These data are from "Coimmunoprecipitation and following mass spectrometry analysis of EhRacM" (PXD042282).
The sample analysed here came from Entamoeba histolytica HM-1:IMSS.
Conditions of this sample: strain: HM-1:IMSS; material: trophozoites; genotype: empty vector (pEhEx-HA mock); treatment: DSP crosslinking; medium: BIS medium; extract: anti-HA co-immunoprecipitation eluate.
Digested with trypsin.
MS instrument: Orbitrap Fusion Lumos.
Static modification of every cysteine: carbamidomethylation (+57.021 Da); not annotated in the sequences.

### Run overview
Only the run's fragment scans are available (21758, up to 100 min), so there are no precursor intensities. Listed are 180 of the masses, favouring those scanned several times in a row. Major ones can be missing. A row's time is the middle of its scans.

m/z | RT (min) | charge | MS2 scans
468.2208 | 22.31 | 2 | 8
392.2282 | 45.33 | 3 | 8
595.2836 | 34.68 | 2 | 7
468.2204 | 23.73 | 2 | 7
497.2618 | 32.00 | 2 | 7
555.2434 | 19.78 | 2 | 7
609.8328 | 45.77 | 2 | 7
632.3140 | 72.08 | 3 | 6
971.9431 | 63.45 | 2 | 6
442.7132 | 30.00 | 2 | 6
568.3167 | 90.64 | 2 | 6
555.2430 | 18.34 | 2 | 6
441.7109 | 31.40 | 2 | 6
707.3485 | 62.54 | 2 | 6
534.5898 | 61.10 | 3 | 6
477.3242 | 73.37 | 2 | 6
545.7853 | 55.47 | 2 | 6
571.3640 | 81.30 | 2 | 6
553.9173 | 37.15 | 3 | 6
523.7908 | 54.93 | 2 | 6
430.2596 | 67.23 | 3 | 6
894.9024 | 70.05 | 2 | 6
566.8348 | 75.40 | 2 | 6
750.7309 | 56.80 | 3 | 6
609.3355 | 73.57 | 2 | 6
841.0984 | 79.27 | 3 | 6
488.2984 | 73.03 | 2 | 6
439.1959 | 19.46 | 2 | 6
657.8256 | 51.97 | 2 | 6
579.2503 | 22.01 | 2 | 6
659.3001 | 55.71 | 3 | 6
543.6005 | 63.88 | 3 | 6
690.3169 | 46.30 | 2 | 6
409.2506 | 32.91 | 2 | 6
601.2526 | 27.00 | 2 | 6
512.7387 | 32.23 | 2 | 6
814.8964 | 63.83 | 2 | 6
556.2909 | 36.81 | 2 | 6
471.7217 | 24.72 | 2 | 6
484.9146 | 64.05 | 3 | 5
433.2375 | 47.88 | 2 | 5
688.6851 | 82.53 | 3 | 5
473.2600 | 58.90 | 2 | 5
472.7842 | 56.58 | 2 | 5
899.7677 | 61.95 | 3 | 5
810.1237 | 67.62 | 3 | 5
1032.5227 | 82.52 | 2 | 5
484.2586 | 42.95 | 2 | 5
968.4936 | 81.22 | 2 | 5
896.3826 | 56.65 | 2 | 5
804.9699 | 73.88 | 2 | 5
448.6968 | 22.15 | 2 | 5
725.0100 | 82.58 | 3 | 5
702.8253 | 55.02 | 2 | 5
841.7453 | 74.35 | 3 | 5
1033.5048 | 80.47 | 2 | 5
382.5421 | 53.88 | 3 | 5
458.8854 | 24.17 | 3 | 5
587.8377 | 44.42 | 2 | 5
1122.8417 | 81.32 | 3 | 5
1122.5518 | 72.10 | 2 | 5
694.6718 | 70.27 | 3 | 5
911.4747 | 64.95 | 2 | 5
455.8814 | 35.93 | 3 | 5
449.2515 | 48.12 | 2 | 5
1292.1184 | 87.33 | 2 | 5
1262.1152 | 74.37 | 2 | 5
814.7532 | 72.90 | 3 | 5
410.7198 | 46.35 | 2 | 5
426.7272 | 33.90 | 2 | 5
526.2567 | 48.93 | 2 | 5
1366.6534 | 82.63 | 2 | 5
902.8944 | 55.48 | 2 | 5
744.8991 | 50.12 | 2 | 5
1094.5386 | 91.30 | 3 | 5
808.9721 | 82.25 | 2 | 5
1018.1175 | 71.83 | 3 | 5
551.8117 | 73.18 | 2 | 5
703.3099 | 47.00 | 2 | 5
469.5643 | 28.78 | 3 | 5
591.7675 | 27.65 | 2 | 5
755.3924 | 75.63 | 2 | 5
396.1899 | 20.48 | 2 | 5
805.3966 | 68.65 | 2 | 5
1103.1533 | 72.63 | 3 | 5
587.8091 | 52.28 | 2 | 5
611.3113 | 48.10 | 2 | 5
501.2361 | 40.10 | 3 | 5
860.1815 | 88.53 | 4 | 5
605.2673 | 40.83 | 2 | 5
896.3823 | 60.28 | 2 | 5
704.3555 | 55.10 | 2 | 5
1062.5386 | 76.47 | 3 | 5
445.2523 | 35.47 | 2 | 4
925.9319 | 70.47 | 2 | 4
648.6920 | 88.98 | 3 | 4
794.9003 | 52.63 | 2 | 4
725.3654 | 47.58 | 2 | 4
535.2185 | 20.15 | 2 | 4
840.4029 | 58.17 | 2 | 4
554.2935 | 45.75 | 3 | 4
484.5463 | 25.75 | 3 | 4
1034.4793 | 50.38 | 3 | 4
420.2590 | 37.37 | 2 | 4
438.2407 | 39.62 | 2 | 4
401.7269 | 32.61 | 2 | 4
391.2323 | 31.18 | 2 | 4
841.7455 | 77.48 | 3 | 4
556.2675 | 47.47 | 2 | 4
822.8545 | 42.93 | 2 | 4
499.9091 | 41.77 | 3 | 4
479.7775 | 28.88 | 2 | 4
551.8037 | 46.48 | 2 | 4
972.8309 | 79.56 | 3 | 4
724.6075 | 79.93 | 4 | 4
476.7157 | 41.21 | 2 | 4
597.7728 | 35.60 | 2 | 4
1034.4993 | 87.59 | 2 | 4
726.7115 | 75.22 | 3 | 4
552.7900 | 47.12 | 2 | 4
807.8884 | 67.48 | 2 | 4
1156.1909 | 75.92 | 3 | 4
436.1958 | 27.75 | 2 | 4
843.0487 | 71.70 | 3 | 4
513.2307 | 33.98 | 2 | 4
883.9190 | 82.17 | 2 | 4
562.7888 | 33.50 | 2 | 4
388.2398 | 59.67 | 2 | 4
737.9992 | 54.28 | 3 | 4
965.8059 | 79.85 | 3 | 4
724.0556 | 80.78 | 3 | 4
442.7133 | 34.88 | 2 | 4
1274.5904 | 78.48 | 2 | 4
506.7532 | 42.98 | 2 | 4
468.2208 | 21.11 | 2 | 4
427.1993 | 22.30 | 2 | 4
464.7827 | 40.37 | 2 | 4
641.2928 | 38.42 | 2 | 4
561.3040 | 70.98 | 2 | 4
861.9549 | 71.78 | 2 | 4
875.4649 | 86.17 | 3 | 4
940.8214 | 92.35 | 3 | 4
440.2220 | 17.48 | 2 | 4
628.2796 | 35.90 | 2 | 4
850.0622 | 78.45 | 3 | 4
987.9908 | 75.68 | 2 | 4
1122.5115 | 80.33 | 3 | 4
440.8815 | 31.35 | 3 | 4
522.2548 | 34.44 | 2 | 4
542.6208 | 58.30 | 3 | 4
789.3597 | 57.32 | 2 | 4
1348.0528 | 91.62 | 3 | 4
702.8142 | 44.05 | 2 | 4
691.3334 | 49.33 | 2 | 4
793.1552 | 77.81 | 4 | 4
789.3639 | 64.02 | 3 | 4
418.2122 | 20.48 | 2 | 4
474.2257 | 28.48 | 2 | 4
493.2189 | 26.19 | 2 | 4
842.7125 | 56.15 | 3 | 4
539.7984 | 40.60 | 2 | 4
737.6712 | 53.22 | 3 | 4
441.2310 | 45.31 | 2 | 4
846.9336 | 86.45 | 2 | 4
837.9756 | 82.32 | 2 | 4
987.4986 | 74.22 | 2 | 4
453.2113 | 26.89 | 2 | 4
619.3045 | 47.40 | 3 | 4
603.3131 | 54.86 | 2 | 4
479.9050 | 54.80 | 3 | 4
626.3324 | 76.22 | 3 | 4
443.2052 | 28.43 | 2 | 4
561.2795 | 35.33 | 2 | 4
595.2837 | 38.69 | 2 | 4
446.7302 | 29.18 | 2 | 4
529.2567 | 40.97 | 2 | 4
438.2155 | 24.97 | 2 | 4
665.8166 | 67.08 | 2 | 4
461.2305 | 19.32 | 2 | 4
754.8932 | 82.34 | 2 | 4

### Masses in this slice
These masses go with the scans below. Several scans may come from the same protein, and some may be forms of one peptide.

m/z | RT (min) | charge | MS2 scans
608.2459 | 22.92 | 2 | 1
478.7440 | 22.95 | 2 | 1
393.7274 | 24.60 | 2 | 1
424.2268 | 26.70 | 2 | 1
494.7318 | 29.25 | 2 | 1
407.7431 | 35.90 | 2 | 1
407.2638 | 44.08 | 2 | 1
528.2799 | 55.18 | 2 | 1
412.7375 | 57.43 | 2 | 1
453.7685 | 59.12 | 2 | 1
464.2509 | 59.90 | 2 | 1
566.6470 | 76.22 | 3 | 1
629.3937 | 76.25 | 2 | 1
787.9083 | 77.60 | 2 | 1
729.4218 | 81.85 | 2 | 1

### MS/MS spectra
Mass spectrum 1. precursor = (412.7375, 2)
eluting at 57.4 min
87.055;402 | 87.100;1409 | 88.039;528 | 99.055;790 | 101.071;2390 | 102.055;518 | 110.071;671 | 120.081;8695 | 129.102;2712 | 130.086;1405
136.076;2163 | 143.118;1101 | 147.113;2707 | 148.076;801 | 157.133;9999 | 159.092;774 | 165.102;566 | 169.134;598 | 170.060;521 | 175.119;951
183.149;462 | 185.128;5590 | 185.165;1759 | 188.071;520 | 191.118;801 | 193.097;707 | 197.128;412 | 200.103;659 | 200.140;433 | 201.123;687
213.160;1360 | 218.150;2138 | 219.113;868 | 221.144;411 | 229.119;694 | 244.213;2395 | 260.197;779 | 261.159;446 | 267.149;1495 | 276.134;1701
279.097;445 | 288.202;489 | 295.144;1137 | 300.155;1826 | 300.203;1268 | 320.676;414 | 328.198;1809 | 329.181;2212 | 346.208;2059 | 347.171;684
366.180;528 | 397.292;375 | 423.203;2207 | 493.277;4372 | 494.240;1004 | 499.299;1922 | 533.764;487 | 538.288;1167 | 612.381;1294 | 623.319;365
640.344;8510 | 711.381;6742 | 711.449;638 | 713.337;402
Peptide candidates: {"LAFFQAK": "99%"}
Protein: Chromosome partition protein, putative (EHI_155530, C4LWA4)
Peak annotations: 101.071 is imm Q, 120.081 is imm F, 129.102 is y1-H2O, 130.086 is y1-NH3, 147.113 is y1, 157.133 is a2, 185.128 is b2, 191.118 is int(AF-CO), 200.103 is int(QA), 200.140 is y2-H2O, 201.123 is y2-NH3, 218.150 is y2, 219.113 is int(AF), 267.149 is int(FF-CO), 276.134 is int(FQ), 295.144 is int(FF), 320.676 is y5²⁺, 328.198 is y3-H2O, 329.181 is y3-NH3, 346.208 is y3, 347.171 is int(FQA), 366.180 is int(AFF), 423.203 is int(FFQ), 493.277 is y4, 494.240 is int(AFFQ), 623.319 is y5-NH3, 640.344 is y5, 711.381 is y6

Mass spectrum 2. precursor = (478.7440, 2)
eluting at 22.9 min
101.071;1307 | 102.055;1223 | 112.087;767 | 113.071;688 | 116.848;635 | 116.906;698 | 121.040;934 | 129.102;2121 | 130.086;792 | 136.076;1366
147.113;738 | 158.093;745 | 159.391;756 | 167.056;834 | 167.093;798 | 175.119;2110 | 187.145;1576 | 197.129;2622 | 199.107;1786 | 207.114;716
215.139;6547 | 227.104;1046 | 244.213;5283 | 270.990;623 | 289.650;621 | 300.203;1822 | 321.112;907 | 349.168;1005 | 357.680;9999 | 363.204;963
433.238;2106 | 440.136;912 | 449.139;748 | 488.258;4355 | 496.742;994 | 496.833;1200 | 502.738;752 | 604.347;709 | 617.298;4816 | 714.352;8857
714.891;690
Peptide candidates: {"ELPENQAR": "80%", "other": "20%"}
Protein: Chromosome partition protein, putative (EHI_155530, C4LWA4), if the peptide is right
Peak annotations: 101.071 is imm Q, 102.055 is a1, 112.087 is imm R-NH3, 158.093 is y1-NH3, 175.119 is y1, 199.107 is int(PE-CO), 215.139 is a2, 227.104 is int(PE), 349.168 is y6-NH3²⁺, 357.680 is y6²⁺, 488.258 is y4, 617.298 is y5, 714.352 is y6

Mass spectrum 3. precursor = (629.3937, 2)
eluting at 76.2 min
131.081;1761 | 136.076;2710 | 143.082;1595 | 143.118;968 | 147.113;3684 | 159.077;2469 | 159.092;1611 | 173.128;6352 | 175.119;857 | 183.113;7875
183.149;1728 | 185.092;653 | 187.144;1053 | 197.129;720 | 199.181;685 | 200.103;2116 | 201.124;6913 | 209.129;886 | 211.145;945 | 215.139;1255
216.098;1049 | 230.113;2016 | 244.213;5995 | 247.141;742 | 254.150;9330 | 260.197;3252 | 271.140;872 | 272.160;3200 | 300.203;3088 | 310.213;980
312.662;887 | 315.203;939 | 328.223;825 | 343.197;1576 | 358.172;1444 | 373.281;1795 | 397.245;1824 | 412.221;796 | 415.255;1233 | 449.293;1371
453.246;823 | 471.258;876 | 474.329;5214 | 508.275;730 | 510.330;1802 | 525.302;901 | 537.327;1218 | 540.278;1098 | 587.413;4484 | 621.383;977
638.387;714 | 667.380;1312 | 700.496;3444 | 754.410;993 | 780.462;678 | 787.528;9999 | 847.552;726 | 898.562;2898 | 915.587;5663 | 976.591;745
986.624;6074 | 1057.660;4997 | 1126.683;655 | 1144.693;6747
Peptide candidates: {"ISAAQSIITILK": "99%"}
Protein: Uncharacterized protein (EHI_030450, C4M457)
Peak annotations: 131.081 is int(SA-CO), 143.082 is int(AA), 147.113 is y1, 159.077 is int(SA), 173.128 is a2, 183.113 is b2-H2O, 187.144 is int(IT-CO), 197.129 is int(IT-H2O), 200.103 is int(AQ), 201.124 is b2, 215.139 is int(IT), 216.098 is int(QS), 230.113 is int(SAA), 254.150 is b3-H2O, 260.197 is y2, 271.140 is int(AAQ), 272.160 is b3, 310.213 is int(IIT-H2O), 315.203 is a4, 328.223 is int(IIT), 343.197 is b4, 358.172 is int(SAAQ), 373.281 is y3, 415.255 is int(SIIT), 449.293 is y8-H2O²⁺, 453.246 is b5-H2O, 471.258 is b5, 474.329 is y4, 540.278 is b6-H2O, 587.413 is y5, 700.496 is y6, 787.528 is y7, 898.562 is y8-NH3, 915.587 is y8, 986.624 is y9, 1057.660 is y10, 1126.683 is y11-H2O, 1144.693 is y11

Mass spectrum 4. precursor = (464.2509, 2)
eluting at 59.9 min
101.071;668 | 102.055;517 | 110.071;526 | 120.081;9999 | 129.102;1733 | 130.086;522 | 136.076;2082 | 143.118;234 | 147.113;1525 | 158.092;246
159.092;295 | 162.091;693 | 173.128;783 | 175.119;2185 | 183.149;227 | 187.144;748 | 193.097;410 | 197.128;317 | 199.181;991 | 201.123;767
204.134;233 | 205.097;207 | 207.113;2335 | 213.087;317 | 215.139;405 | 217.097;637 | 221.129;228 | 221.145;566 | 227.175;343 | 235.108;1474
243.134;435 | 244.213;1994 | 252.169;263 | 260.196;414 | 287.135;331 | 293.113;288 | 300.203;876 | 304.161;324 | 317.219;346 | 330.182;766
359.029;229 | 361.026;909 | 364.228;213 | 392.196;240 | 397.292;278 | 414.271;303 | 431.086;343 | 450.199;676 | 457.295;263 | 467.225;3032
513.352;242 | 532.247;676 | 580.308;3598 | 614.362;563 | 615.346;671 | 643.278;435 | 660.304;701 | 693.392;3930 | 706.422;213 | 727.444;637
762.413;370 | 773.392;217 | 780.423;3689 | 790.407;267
Peptide candidates: {"FSLIYER": "99%"}
Protein: Uncharacterized protein (EHI_030450, C4M457)
Peak annotations: 102.055 is imm E, 120.081 is imm F, 136.076 is imm Y, 158.092 is y1-NH3, 173.128 is int(SL-CO), 175.119 is y1, 199.181 is int(LI-CO), 201.123 is int(SL), 207.113 is a2, 217.097 is b2-H2O, 227.175 is int(LI), 235.108 is b2, 287.135 is y2-NH3, 293.113 is int(YE), 304.161 is y2, 330.182 is b3-H2O, 450.199 is y3-NH3, 467.225 is y3, 580.308 is y4, 693.392 is y5, 762.413 is y6-H2O, 780.423 is y6

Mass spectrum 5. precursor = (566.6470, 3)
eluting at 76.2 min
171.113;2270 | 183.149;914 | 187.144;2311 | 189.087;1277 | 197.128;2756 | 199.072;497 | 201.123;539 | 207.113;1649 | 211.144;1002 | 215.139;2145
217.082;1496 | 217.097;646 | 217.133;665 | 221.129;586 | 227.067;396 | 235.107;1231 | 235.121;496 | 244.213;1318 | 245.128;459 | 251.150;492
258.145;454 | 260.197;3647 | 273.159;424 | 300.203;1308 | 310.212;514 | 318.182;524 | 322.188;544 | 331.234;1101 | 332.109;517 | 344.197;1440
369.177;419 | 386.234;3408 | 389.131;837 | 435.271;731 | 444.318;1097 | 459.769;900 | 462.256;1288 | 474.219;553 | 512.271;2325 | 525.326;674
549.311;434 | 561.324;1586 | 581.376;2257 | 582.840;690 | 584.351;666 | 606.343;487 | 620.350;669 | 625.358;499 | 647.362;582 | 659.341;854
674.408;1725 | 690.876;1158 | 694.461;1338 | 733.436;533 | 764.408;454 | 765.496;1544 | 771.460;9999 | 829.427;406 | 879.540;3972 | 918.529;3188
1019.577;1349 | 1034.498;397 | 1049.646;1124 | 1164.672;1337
Peptide candidates: {"GLFSEDGINAIHLALK": "99%"}
Protein: Uncharacterized protein (EHI_030450, C4M457)
Peak annotations: 171.113 is b2, 260.197 is y2, 318.182 is b3, 322.188 is int(AIH), 331.234 is y3, 332.109 is int(SED), 389.131 is int(SEDG), 435.271 is int(AIHL), 444.318 is y4, 525.326 is y10²⁺, 581.376 is y5, 582.840 is y11²⁺, 647.362 is y12²⁺, 690.876 is y13²⁺, 694.461 is y6, 764.408 is y14²⁺, 765.496 is y7, 879.540 is y8, 1049.646 is y10, 1164.672 is y11
Likely also present: LTFPLVSDIK (2+, m/z 566.83): 215.139 is b2, 462.256 is y4, 561.324 is y5, 674.408 is y6, 771.460 is y7, 918.529 is y8, 1019.577 is y9

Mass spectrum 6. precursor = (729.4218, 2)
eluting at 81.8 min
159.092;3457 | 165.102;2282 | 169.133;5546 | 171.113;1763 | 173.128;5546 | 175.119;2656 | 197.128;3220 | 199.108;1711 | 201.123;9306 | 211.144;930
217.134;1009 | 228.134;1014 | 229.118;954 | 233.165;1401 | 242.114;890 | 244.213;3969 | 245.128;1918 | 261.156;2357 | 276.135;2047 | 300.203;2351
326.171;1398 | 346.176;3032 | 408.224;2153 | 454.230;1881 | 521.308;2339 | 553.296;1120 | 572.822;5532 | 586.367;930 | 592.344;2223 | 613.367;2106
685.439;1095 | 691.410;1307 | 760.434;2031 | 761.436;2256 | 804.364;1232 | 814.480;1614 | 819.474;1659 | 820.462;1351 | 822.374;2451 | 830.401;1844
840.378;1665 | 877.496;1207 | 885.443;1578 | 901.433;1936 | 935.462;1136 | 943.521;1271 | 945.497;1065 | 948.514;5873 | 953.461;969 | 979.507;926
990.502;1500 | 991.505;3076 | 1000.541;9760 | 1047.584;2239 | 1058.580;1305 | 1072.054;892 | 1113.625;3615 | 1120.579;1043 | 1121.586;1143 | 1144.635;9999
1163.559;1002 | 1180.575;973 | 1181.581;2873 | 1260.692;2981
Peptide candidates: {"SLIPVEQVANFIK": "99%"}
Protein: Geranylgeranyl transferase type-2 subunit beta (EHI_025110, A0A8U0WQ10)
Peak annotations: 173.128 is a2, 201.123 is b2, 326.171 is int(PVE), 454.230 is int(PVEQ), 521.308 is y4, 553.296 is int(PVEQV), 572.822 is y10²⁺, 592.344 is y5, 691.410 is y6, 819.474 is y7, 948.514 is y8, 1047.584 is y9, 1144.635 is y10

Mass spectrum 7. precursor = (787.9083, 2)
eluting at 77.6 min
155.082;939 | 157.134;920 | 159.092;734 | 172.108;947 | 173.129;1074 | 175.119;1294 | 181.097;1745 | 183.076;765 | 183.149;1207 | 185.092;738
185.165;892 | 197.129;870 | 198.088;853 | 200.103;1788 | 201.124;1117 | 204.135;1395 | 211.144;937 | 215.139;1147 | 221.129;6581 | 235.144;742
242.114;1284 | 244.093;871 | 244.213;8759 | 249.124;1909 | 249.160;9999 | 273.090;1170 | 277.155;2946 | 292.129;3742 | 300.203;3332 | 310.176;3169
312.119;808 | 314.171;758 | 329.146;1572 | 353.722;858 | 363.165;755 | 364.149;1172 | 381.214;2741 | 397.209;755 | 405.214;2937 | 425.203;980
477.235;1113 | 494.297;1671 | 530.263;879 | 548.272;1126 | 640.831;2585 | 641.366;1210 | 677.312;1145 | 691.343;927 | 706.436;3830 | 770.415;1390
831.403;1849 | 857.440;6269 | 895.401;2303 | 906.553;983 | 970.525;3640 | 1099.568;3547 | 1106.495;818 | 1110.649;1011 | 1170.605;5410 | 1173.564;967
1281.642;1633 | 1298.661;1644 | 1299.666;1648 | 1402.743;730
Peptide candidates: {"LYQAEISEFLAYK": "99%"}
Protein: Chromosome partition protein, putative (EHI_155530, C4LWA4)
Peak annotations: 172.108 is int(QA-CO), 173.129 is int(IS-CO), 200.103 is int(QA), 201.124 is int(IS), 249.160 is a2, 277.155 is b2, 292.129 is int(YQ), 310.176 is y2, 314.171 is int(AEI), 329.146 is int(QAE), 363.165 is int(YQA), 364.149 is int(SEF), 381.214 is y3, 405.214 is b3, 477.235 is int(ISEF), 494.297 is y4, 640.831 is y11-H2O²⁺, 641.366 is y5, 770.415 is y6, 857.440 is y7, 970.525 is y8, 1099.568 is y9, 1170.605 is y10, 1281.642 is y11-NH3, 1298.661 is y11, 1299.666 is y11 iso1

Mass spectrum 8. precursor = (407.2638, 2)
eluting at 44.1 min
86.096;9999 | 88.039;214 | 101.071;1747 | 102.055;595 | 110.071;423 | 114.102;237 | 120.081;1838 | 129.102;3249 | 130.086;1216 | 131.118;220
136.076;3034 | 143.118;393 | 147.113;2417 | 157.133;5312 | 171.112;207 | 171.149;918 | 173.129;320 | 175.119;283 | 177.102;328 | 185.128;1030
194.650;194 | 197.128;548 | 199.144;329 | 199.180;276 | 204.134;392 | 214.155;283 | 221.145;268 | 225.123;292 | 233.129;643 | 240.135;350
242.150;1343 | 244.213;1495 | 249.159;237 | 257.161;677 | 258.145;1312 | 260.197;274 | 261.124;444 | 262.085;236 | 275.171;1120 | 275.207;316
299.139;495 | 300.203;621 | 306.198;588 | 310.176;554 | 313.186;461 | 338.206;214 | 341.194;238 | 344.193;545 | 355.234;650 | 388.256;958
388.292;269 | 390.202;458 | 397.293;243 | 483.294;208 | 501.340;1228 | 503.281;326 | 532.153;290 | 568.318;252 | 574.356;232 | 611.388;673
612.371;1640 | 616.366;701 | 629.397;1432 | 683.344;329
Peptide candidates: {"ALQLIQK": "99%"}
Protein: Chromosome partition protein, putative (EHI_155530, C4LWA4)
Peak annotations: 86.096 is imm L/I, 101.071 is imm Q, 129.102 is y1-H2O, 130.086 is y1-NH3, 147.113 is y1, 157.133 is a2, 185.128 is b2, 214.155 is int(LQ-CO), 242.150 is int(LQ), 257.161 is y2-H2O, 258.145 is y2-NH3, 275.171 is y2, 313.186 is b3, 355.234 is int(LQL), 388.256 is y3, 483.294 is int(QLIQ), 501.340 is y4, 612.371 is y5-NH3, 629.397 is y5

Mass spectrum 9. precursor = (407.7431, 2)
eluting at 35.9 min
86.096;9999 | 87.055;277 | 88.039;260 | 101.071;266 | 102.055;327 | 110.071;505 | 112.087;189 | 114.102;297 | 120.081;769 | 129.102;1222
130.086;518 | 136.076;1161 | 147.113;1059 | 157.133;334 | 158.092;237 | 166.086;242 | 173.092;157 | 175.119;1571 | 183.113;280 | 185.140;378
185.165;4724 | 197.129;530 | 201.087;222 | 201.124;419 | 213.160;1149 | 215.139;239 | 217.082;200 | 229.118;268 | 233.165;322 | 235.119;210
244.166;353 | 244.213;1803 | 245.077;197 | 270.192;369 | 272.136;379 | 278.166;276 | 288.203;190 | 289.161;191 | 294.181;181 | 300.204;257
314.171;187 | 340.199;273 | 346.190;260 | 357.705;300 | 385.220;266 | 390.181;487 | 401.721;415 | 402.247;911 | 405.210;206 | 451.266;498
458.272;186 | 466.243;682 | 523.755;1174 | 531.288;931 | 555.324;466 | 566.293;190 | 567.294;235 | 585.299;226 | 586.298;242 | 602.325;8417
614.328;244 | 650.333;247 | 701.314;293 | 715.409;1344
Peptide candidates: {"VIAELNR": "99%"}
Protein: Chromosome partition protein, putative (EHI_155530, C4LWA4)
Peak annotations: 86.096 is imm L/I, 87.055 is imm N, 102.055 is imm E, 112.087 is imm R-NH3, 158.092 is y1-NH3, 173.092 is int(AE-CO), 175.119 is y1, 185.165 is a2, 201.087 is int(AE), 213.160 is b2, 272.136 is y2-NH3, 289.161 is y2, 314.171 is int(IAE), 385.220 is y3-NH3, 402.247 is y3, 531.288 is y4, 585.299 is y5-NH3, 602.325 is y5, 715.409 is y6

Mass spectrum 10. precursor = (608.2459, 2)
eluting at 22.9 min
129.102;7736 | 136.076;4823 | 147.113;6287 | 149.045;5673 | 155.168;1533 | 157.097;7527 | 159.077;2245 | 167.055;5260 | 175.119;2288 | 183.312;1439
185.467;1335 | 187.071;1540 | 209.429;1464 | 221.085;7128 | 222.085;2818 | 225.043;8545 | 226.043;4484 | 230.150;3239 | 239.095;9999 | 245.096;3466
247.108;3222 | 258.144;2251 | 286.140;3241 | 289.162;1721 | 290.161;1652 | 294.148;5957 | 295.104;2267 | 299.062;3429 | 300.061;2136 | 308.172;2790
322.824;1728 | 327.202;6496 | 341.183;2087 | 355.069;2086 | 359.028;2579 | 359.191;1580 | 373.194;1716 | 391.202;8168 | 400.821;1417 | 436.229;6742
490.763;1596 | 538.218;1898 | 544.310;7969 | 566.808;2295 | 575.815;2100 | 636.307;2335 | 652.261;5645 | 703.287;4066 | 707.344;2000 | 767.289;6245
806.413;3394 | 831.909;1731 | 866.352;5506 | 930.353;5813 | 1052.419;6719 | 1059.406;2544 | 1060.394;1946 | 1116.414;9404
Peptide candidates: {"VGEYDNDEM[Oxidation]K": "99%"}
Protein: Uncharacterized protein (EHI_008670, C4M0N1)
Peak annotations: 129.102 is a2, 136.076 is imm Y, 147.113 is y1, 157.097 is b2, 230.150 is y2-CH4SO, 258.144 is a3, 286.140 is b3, 294.148 is y2, 359.191 is y3-CH4SO, 538.218 is y4, 652.261 is y5, 703.287 is y6-CH4SO, 767.289 is y6, 866.352 is y7-CH4SO, 930.353 is y7, 1052.419 is y9-CH4SO, 1116.414 is y9

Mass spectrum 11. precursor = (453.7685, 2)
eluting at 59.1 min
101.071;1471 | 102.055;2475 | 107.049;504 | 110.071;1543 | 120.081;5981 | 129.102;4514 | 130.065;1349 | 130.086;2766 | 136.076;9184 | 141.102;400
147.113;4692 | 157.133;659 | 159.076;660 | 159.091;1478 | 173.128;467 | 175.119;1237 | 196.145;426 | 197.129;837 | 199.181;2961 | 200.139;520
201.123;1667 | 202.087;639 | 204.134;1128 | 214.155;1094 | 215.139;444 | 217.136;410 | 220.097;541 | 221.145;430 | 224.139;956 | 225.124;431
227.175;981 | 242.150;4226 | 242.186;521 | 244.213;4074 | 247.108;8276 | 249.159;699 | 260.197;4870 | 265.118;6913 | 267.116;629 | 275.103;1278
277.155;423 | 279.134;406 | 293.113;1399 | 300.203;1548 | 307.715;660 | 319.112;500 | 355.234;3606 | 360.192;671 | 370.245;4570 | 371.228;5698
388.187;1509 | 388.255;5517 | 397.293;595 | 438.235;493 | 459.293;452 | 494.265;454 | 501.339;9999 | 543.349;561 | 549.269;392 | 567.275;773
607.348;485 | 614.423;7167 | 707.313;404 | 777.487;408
Peptide candidates: {"EYLIQLK": "99%"}
Protein: Chromosome partition protein, putative (EHI_155530, C4LWA4)
Peak annotations: 101.071 is imm Q, 102.055 is a1, 129.102 is y1-H2O, 130.086 is y1-NH3, 136.076 is imm Y, 147.113 is y1, 199.181 is int(LI-CO), 214.155 is int(IQ-CO), 227.175 is int(LI), 242.150 is int(IQ), 242.186 is y2-H2O, 249.159 is int(YL-CO), 260.197 is y2, 265.118 is a2, 275.103 is b2-H2O, 277.155 is int(YL), 293.113 is b2, 307.715 is y5²⁺, 355.234 is int(LIQ), 370.245 is y3-H2O, 371.228 is y3-NH3, 388.187 is b3-H2O, 388.255 is y3, 501.339 is y4, 614.423 is y5, 777.487 is y6

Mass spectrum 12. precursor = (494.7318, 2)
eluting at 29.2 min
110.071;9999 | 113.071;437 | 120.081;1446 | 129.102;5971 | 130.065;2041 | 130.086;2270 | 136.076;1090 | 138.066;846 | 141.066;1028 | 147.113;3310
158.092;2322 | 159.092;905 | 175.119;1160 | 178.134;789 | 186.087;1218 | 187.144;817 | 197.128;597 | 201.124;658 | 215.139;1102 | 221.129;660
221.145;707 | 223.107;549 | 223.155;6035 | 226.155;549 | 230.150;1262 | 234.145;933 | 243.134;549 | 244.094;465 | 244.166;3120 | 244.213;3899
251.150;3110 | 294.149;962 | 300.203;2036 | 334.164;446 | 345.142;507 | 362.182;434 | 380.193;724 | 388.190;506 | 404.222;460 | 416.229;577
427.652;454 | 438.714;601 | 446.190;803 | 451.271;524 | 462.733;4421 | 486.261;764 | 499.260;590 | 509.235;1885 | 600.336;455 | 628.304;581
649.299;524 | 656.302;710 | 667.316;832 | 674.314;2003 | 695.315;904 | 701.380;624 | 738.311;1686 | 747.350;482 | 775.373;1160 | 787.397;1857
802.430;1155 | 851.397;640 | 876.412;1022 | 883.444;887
Peptide candidates: {"HIEEWM[Oxidation]K": "99%"}
Protein: Uncharacterized protein (EHI_030450, C4M457)
Peak annotations: 110.071 is imm H, 129.102 is y1-H2O, 130.086 is y1-NH3, 147.113 is y1, 159.092 is imm W, 223.155 is a2, 230.150 is y2-CH4SO, 251.150 is b2, 294.149 is y2, 362.182 is b3-H2O, 380.193 is b3, 416.229 is y3-CH4SO, 462.733 is prec-CH4SO²⁺, 509.235 is b4, 667.316 is a5, 674.314 is y5-CH4SO, 695.315 is b5, 738.311 is y5, 787.397 is y6-CH4SO, 851.397 is y6

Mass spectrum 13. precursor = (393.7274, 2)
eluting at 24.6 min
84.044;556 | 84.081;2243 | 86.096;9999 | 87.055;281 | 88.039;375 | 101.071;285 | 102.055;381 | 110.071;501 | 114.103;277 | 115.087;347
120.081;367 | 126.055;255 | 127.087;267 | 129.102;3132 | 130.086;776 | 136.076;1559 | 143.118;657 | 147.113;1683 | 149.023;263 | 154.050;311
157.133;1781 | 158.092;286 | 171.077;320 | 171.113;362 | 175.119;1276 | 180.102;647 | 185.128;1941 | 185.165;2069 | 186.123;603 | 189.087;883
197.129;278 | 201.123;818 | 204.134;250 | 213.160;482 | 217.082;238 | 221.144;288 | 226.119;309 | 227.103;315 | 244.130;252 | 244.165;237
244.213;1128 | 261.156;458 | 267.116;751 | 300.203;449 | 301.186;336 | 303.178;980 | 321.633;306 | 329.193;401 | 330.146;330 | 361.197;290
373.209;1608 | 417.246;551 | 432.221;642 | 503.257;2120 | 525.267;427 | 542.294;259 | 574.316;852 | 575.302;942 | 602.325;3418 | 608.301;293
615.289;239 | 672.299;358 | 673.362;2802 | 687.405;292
Peptide candidates: {"IAVAEQR": "99%"}
Protein: Chromosome partition protein, putative (EHI_155530, C4LWA4)
Peak annotations: 84.044 is imm E-H2O, 86.096 is imm L/I, 101.071 is imm Q, 102.055 is imm E, 143.118 is int(AV-CO), 157.133 is a2, 158.092 is y1-NH3, 171.113 is int(AV), 175.119 is y1, 185.128 is b2, 303.178 is y2, 432.221 is y3, 503.257 is y4, 602.325 is y5, 673.362 is y6

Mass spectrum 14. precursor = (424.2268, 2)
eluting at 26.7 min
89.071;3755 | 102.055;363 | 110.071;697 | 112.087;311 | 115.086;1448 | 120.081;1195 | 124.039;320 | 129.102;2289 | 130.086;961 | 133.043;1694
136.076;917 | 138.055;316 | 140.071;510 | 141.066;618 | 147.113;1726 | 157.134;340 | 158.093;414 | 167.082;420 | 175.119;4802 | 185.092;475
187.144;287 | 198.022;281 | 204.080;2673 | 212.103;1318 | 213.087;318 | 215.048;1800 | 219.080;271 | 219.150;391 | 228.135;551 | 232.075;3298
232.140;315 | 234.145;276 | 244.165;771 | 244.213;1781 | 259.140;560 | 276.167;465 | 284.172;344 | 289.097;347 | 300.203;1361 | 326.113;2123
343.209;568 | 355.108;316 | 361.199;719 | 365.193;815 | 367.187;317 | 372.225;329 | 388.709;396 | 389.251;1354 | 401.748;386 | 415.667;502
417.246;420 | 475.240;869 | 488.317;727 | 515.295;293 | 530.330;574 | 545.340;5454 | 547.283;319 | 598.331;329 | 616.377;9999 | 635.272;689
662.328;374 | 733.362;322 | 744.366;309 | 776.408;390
Peptide candidates: {"ACAGVITR": "99%"}
Protein: Chromosome partition protein, putative (EHI_155530, C4LWA4)
Peak annotations: 112.087 is imm R-NH3, 133.043 is imm C(cam), 158.093 is y1-NH3, 175.119 is y1, 204.080 is a2, 228.135 is int(AGV), 232.075 is b2, 259.140 is y2-NH3, 276.167 is y2, 289.097 is int(CAG), 372.225 is y3-NH3, 388.709 is y7²⁺, 389.251 is y3, 488.317 is y4, 545.340 is y5, 616.377 is y6, 776.408 is y7

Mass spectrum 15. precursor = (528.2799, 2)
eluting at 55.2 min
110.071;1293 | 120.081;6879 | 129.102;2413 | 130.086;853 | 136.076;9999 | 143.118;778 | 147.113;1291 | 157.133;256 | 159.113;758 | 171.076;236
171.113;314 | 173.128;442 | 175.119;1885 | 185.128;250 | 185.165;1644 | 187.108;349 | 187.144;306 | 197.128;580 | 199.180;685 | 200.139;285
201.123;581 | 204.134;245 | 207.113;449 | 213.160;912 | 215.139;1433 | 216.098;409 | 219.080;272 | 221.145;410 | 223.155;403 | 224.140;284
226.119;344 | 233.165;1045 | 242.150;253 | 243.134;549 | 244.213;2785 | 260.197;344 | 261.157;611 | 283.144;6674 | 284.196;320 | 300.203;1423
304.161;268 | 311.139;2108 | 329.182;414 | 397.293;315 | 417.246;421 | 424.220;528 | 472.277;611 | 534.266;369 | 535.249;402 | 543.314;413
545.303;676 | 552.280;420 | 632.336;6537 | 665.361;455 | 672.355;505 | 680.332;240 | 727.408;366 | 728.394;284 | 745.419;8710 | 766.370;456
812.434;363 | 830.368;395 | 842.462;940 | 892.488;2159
Peptide candidates: {"YFISQIER": "99%"}
Protein: Uncharacterized protein (EHI_030450, C4M457)
Peak annotations: 120.081 is imm F, 136.076 is imm Y, 173.128 is int(IS-CO), 175.119 is y1, 201.123 is int(IS), 215.139 is int(IE-CO), 216.098 is int(SQ), 242.150 is int(QI), 243.134 is int(IE), 283.144 is a2, 304.161 is y2, 311.139 is b2, 329.182 is int(ISQ), 417.246 is y3, 424.220 is b3, 545.303 is y4, 632.336 is y5, 727.408 is y6-H2O, 728.394 is y6-NH3, 745.419 is y6, 892.488 is y7

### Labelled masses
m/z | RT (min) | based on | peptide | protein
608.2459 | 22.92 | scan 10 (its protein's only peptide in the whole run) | VGEYDNDEM[Oxidation]K | Uncharacterized protein (C4M0N1) (rests on one peptide)
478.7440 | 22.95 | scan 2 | ELPENQAR (uncertain) | Chromosome partition protein, putative (C4LWA4), if the peptide is right
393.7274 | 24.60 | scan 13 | IAVAEQR | Chromosome partition protein, putative (C4LWA4)
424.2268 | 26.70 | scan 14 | ACAGVITR | Chromosome partition protein, putative (C4LWA4)
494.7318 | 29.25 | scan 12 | HIEEWM[Oxidation]K | Uncharacterized protein (C4M457)
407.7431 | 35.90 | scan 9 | VIAELNR | Chromosome partition protein, putative (C4LWA4)
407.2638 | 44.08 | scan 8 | ALQLIQK | Chromosome partition protein, putative (C4LWA4)
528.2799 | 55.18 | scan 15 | YFISQIER | Uncharacterized protein (C4M457)
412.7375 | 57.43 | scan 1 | LAFFQAK | Chromosome partition protein, putative (C4LWA4)
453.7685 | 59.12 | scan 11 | EYLIQLK | Chromosome partition protein, putative (C4LWA4)
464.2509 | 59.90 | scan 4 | FSLIYER | Uncharacterized protein (C4M457)
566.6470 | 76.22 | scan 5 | GLFSEDGINAIHLALK | Uncharacterized protein (C4M457)
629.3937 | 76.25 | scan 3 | ISAAQSIITILK | Uncharacterized protein (C4M457)
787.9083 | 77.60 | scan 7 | LYQAEISEFLAYK | Chromosome partition protein, putative (C4LWA4)
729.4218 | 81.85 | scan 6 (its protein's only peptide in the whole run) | SLIPVEQVANFIK | Geranylgeranyl transferase type-2 subunit beta (A0A8U0WQ10) (rests on one peptide)

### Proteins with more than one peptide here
- Scans 1, 7, 8, 9, 11, 13 and 14: 7 peptides of Chromosome partition protein, putative (EHI_155530, C4LWA4). These scans cover residues 149-155, 367-373, 530-537, 662-674, 684-690, 790-796 and 846-852 of its 1016 residues. Scan 2 may belong here too.
- Scans 3, 4, 5, 12 and 15: 5 peptides of Uncharacterized protein (EHI_030450, C4M457). These scans cover residues 20-31, 214-229, 695-701, 769-776 and 851-857 of its 930 residues.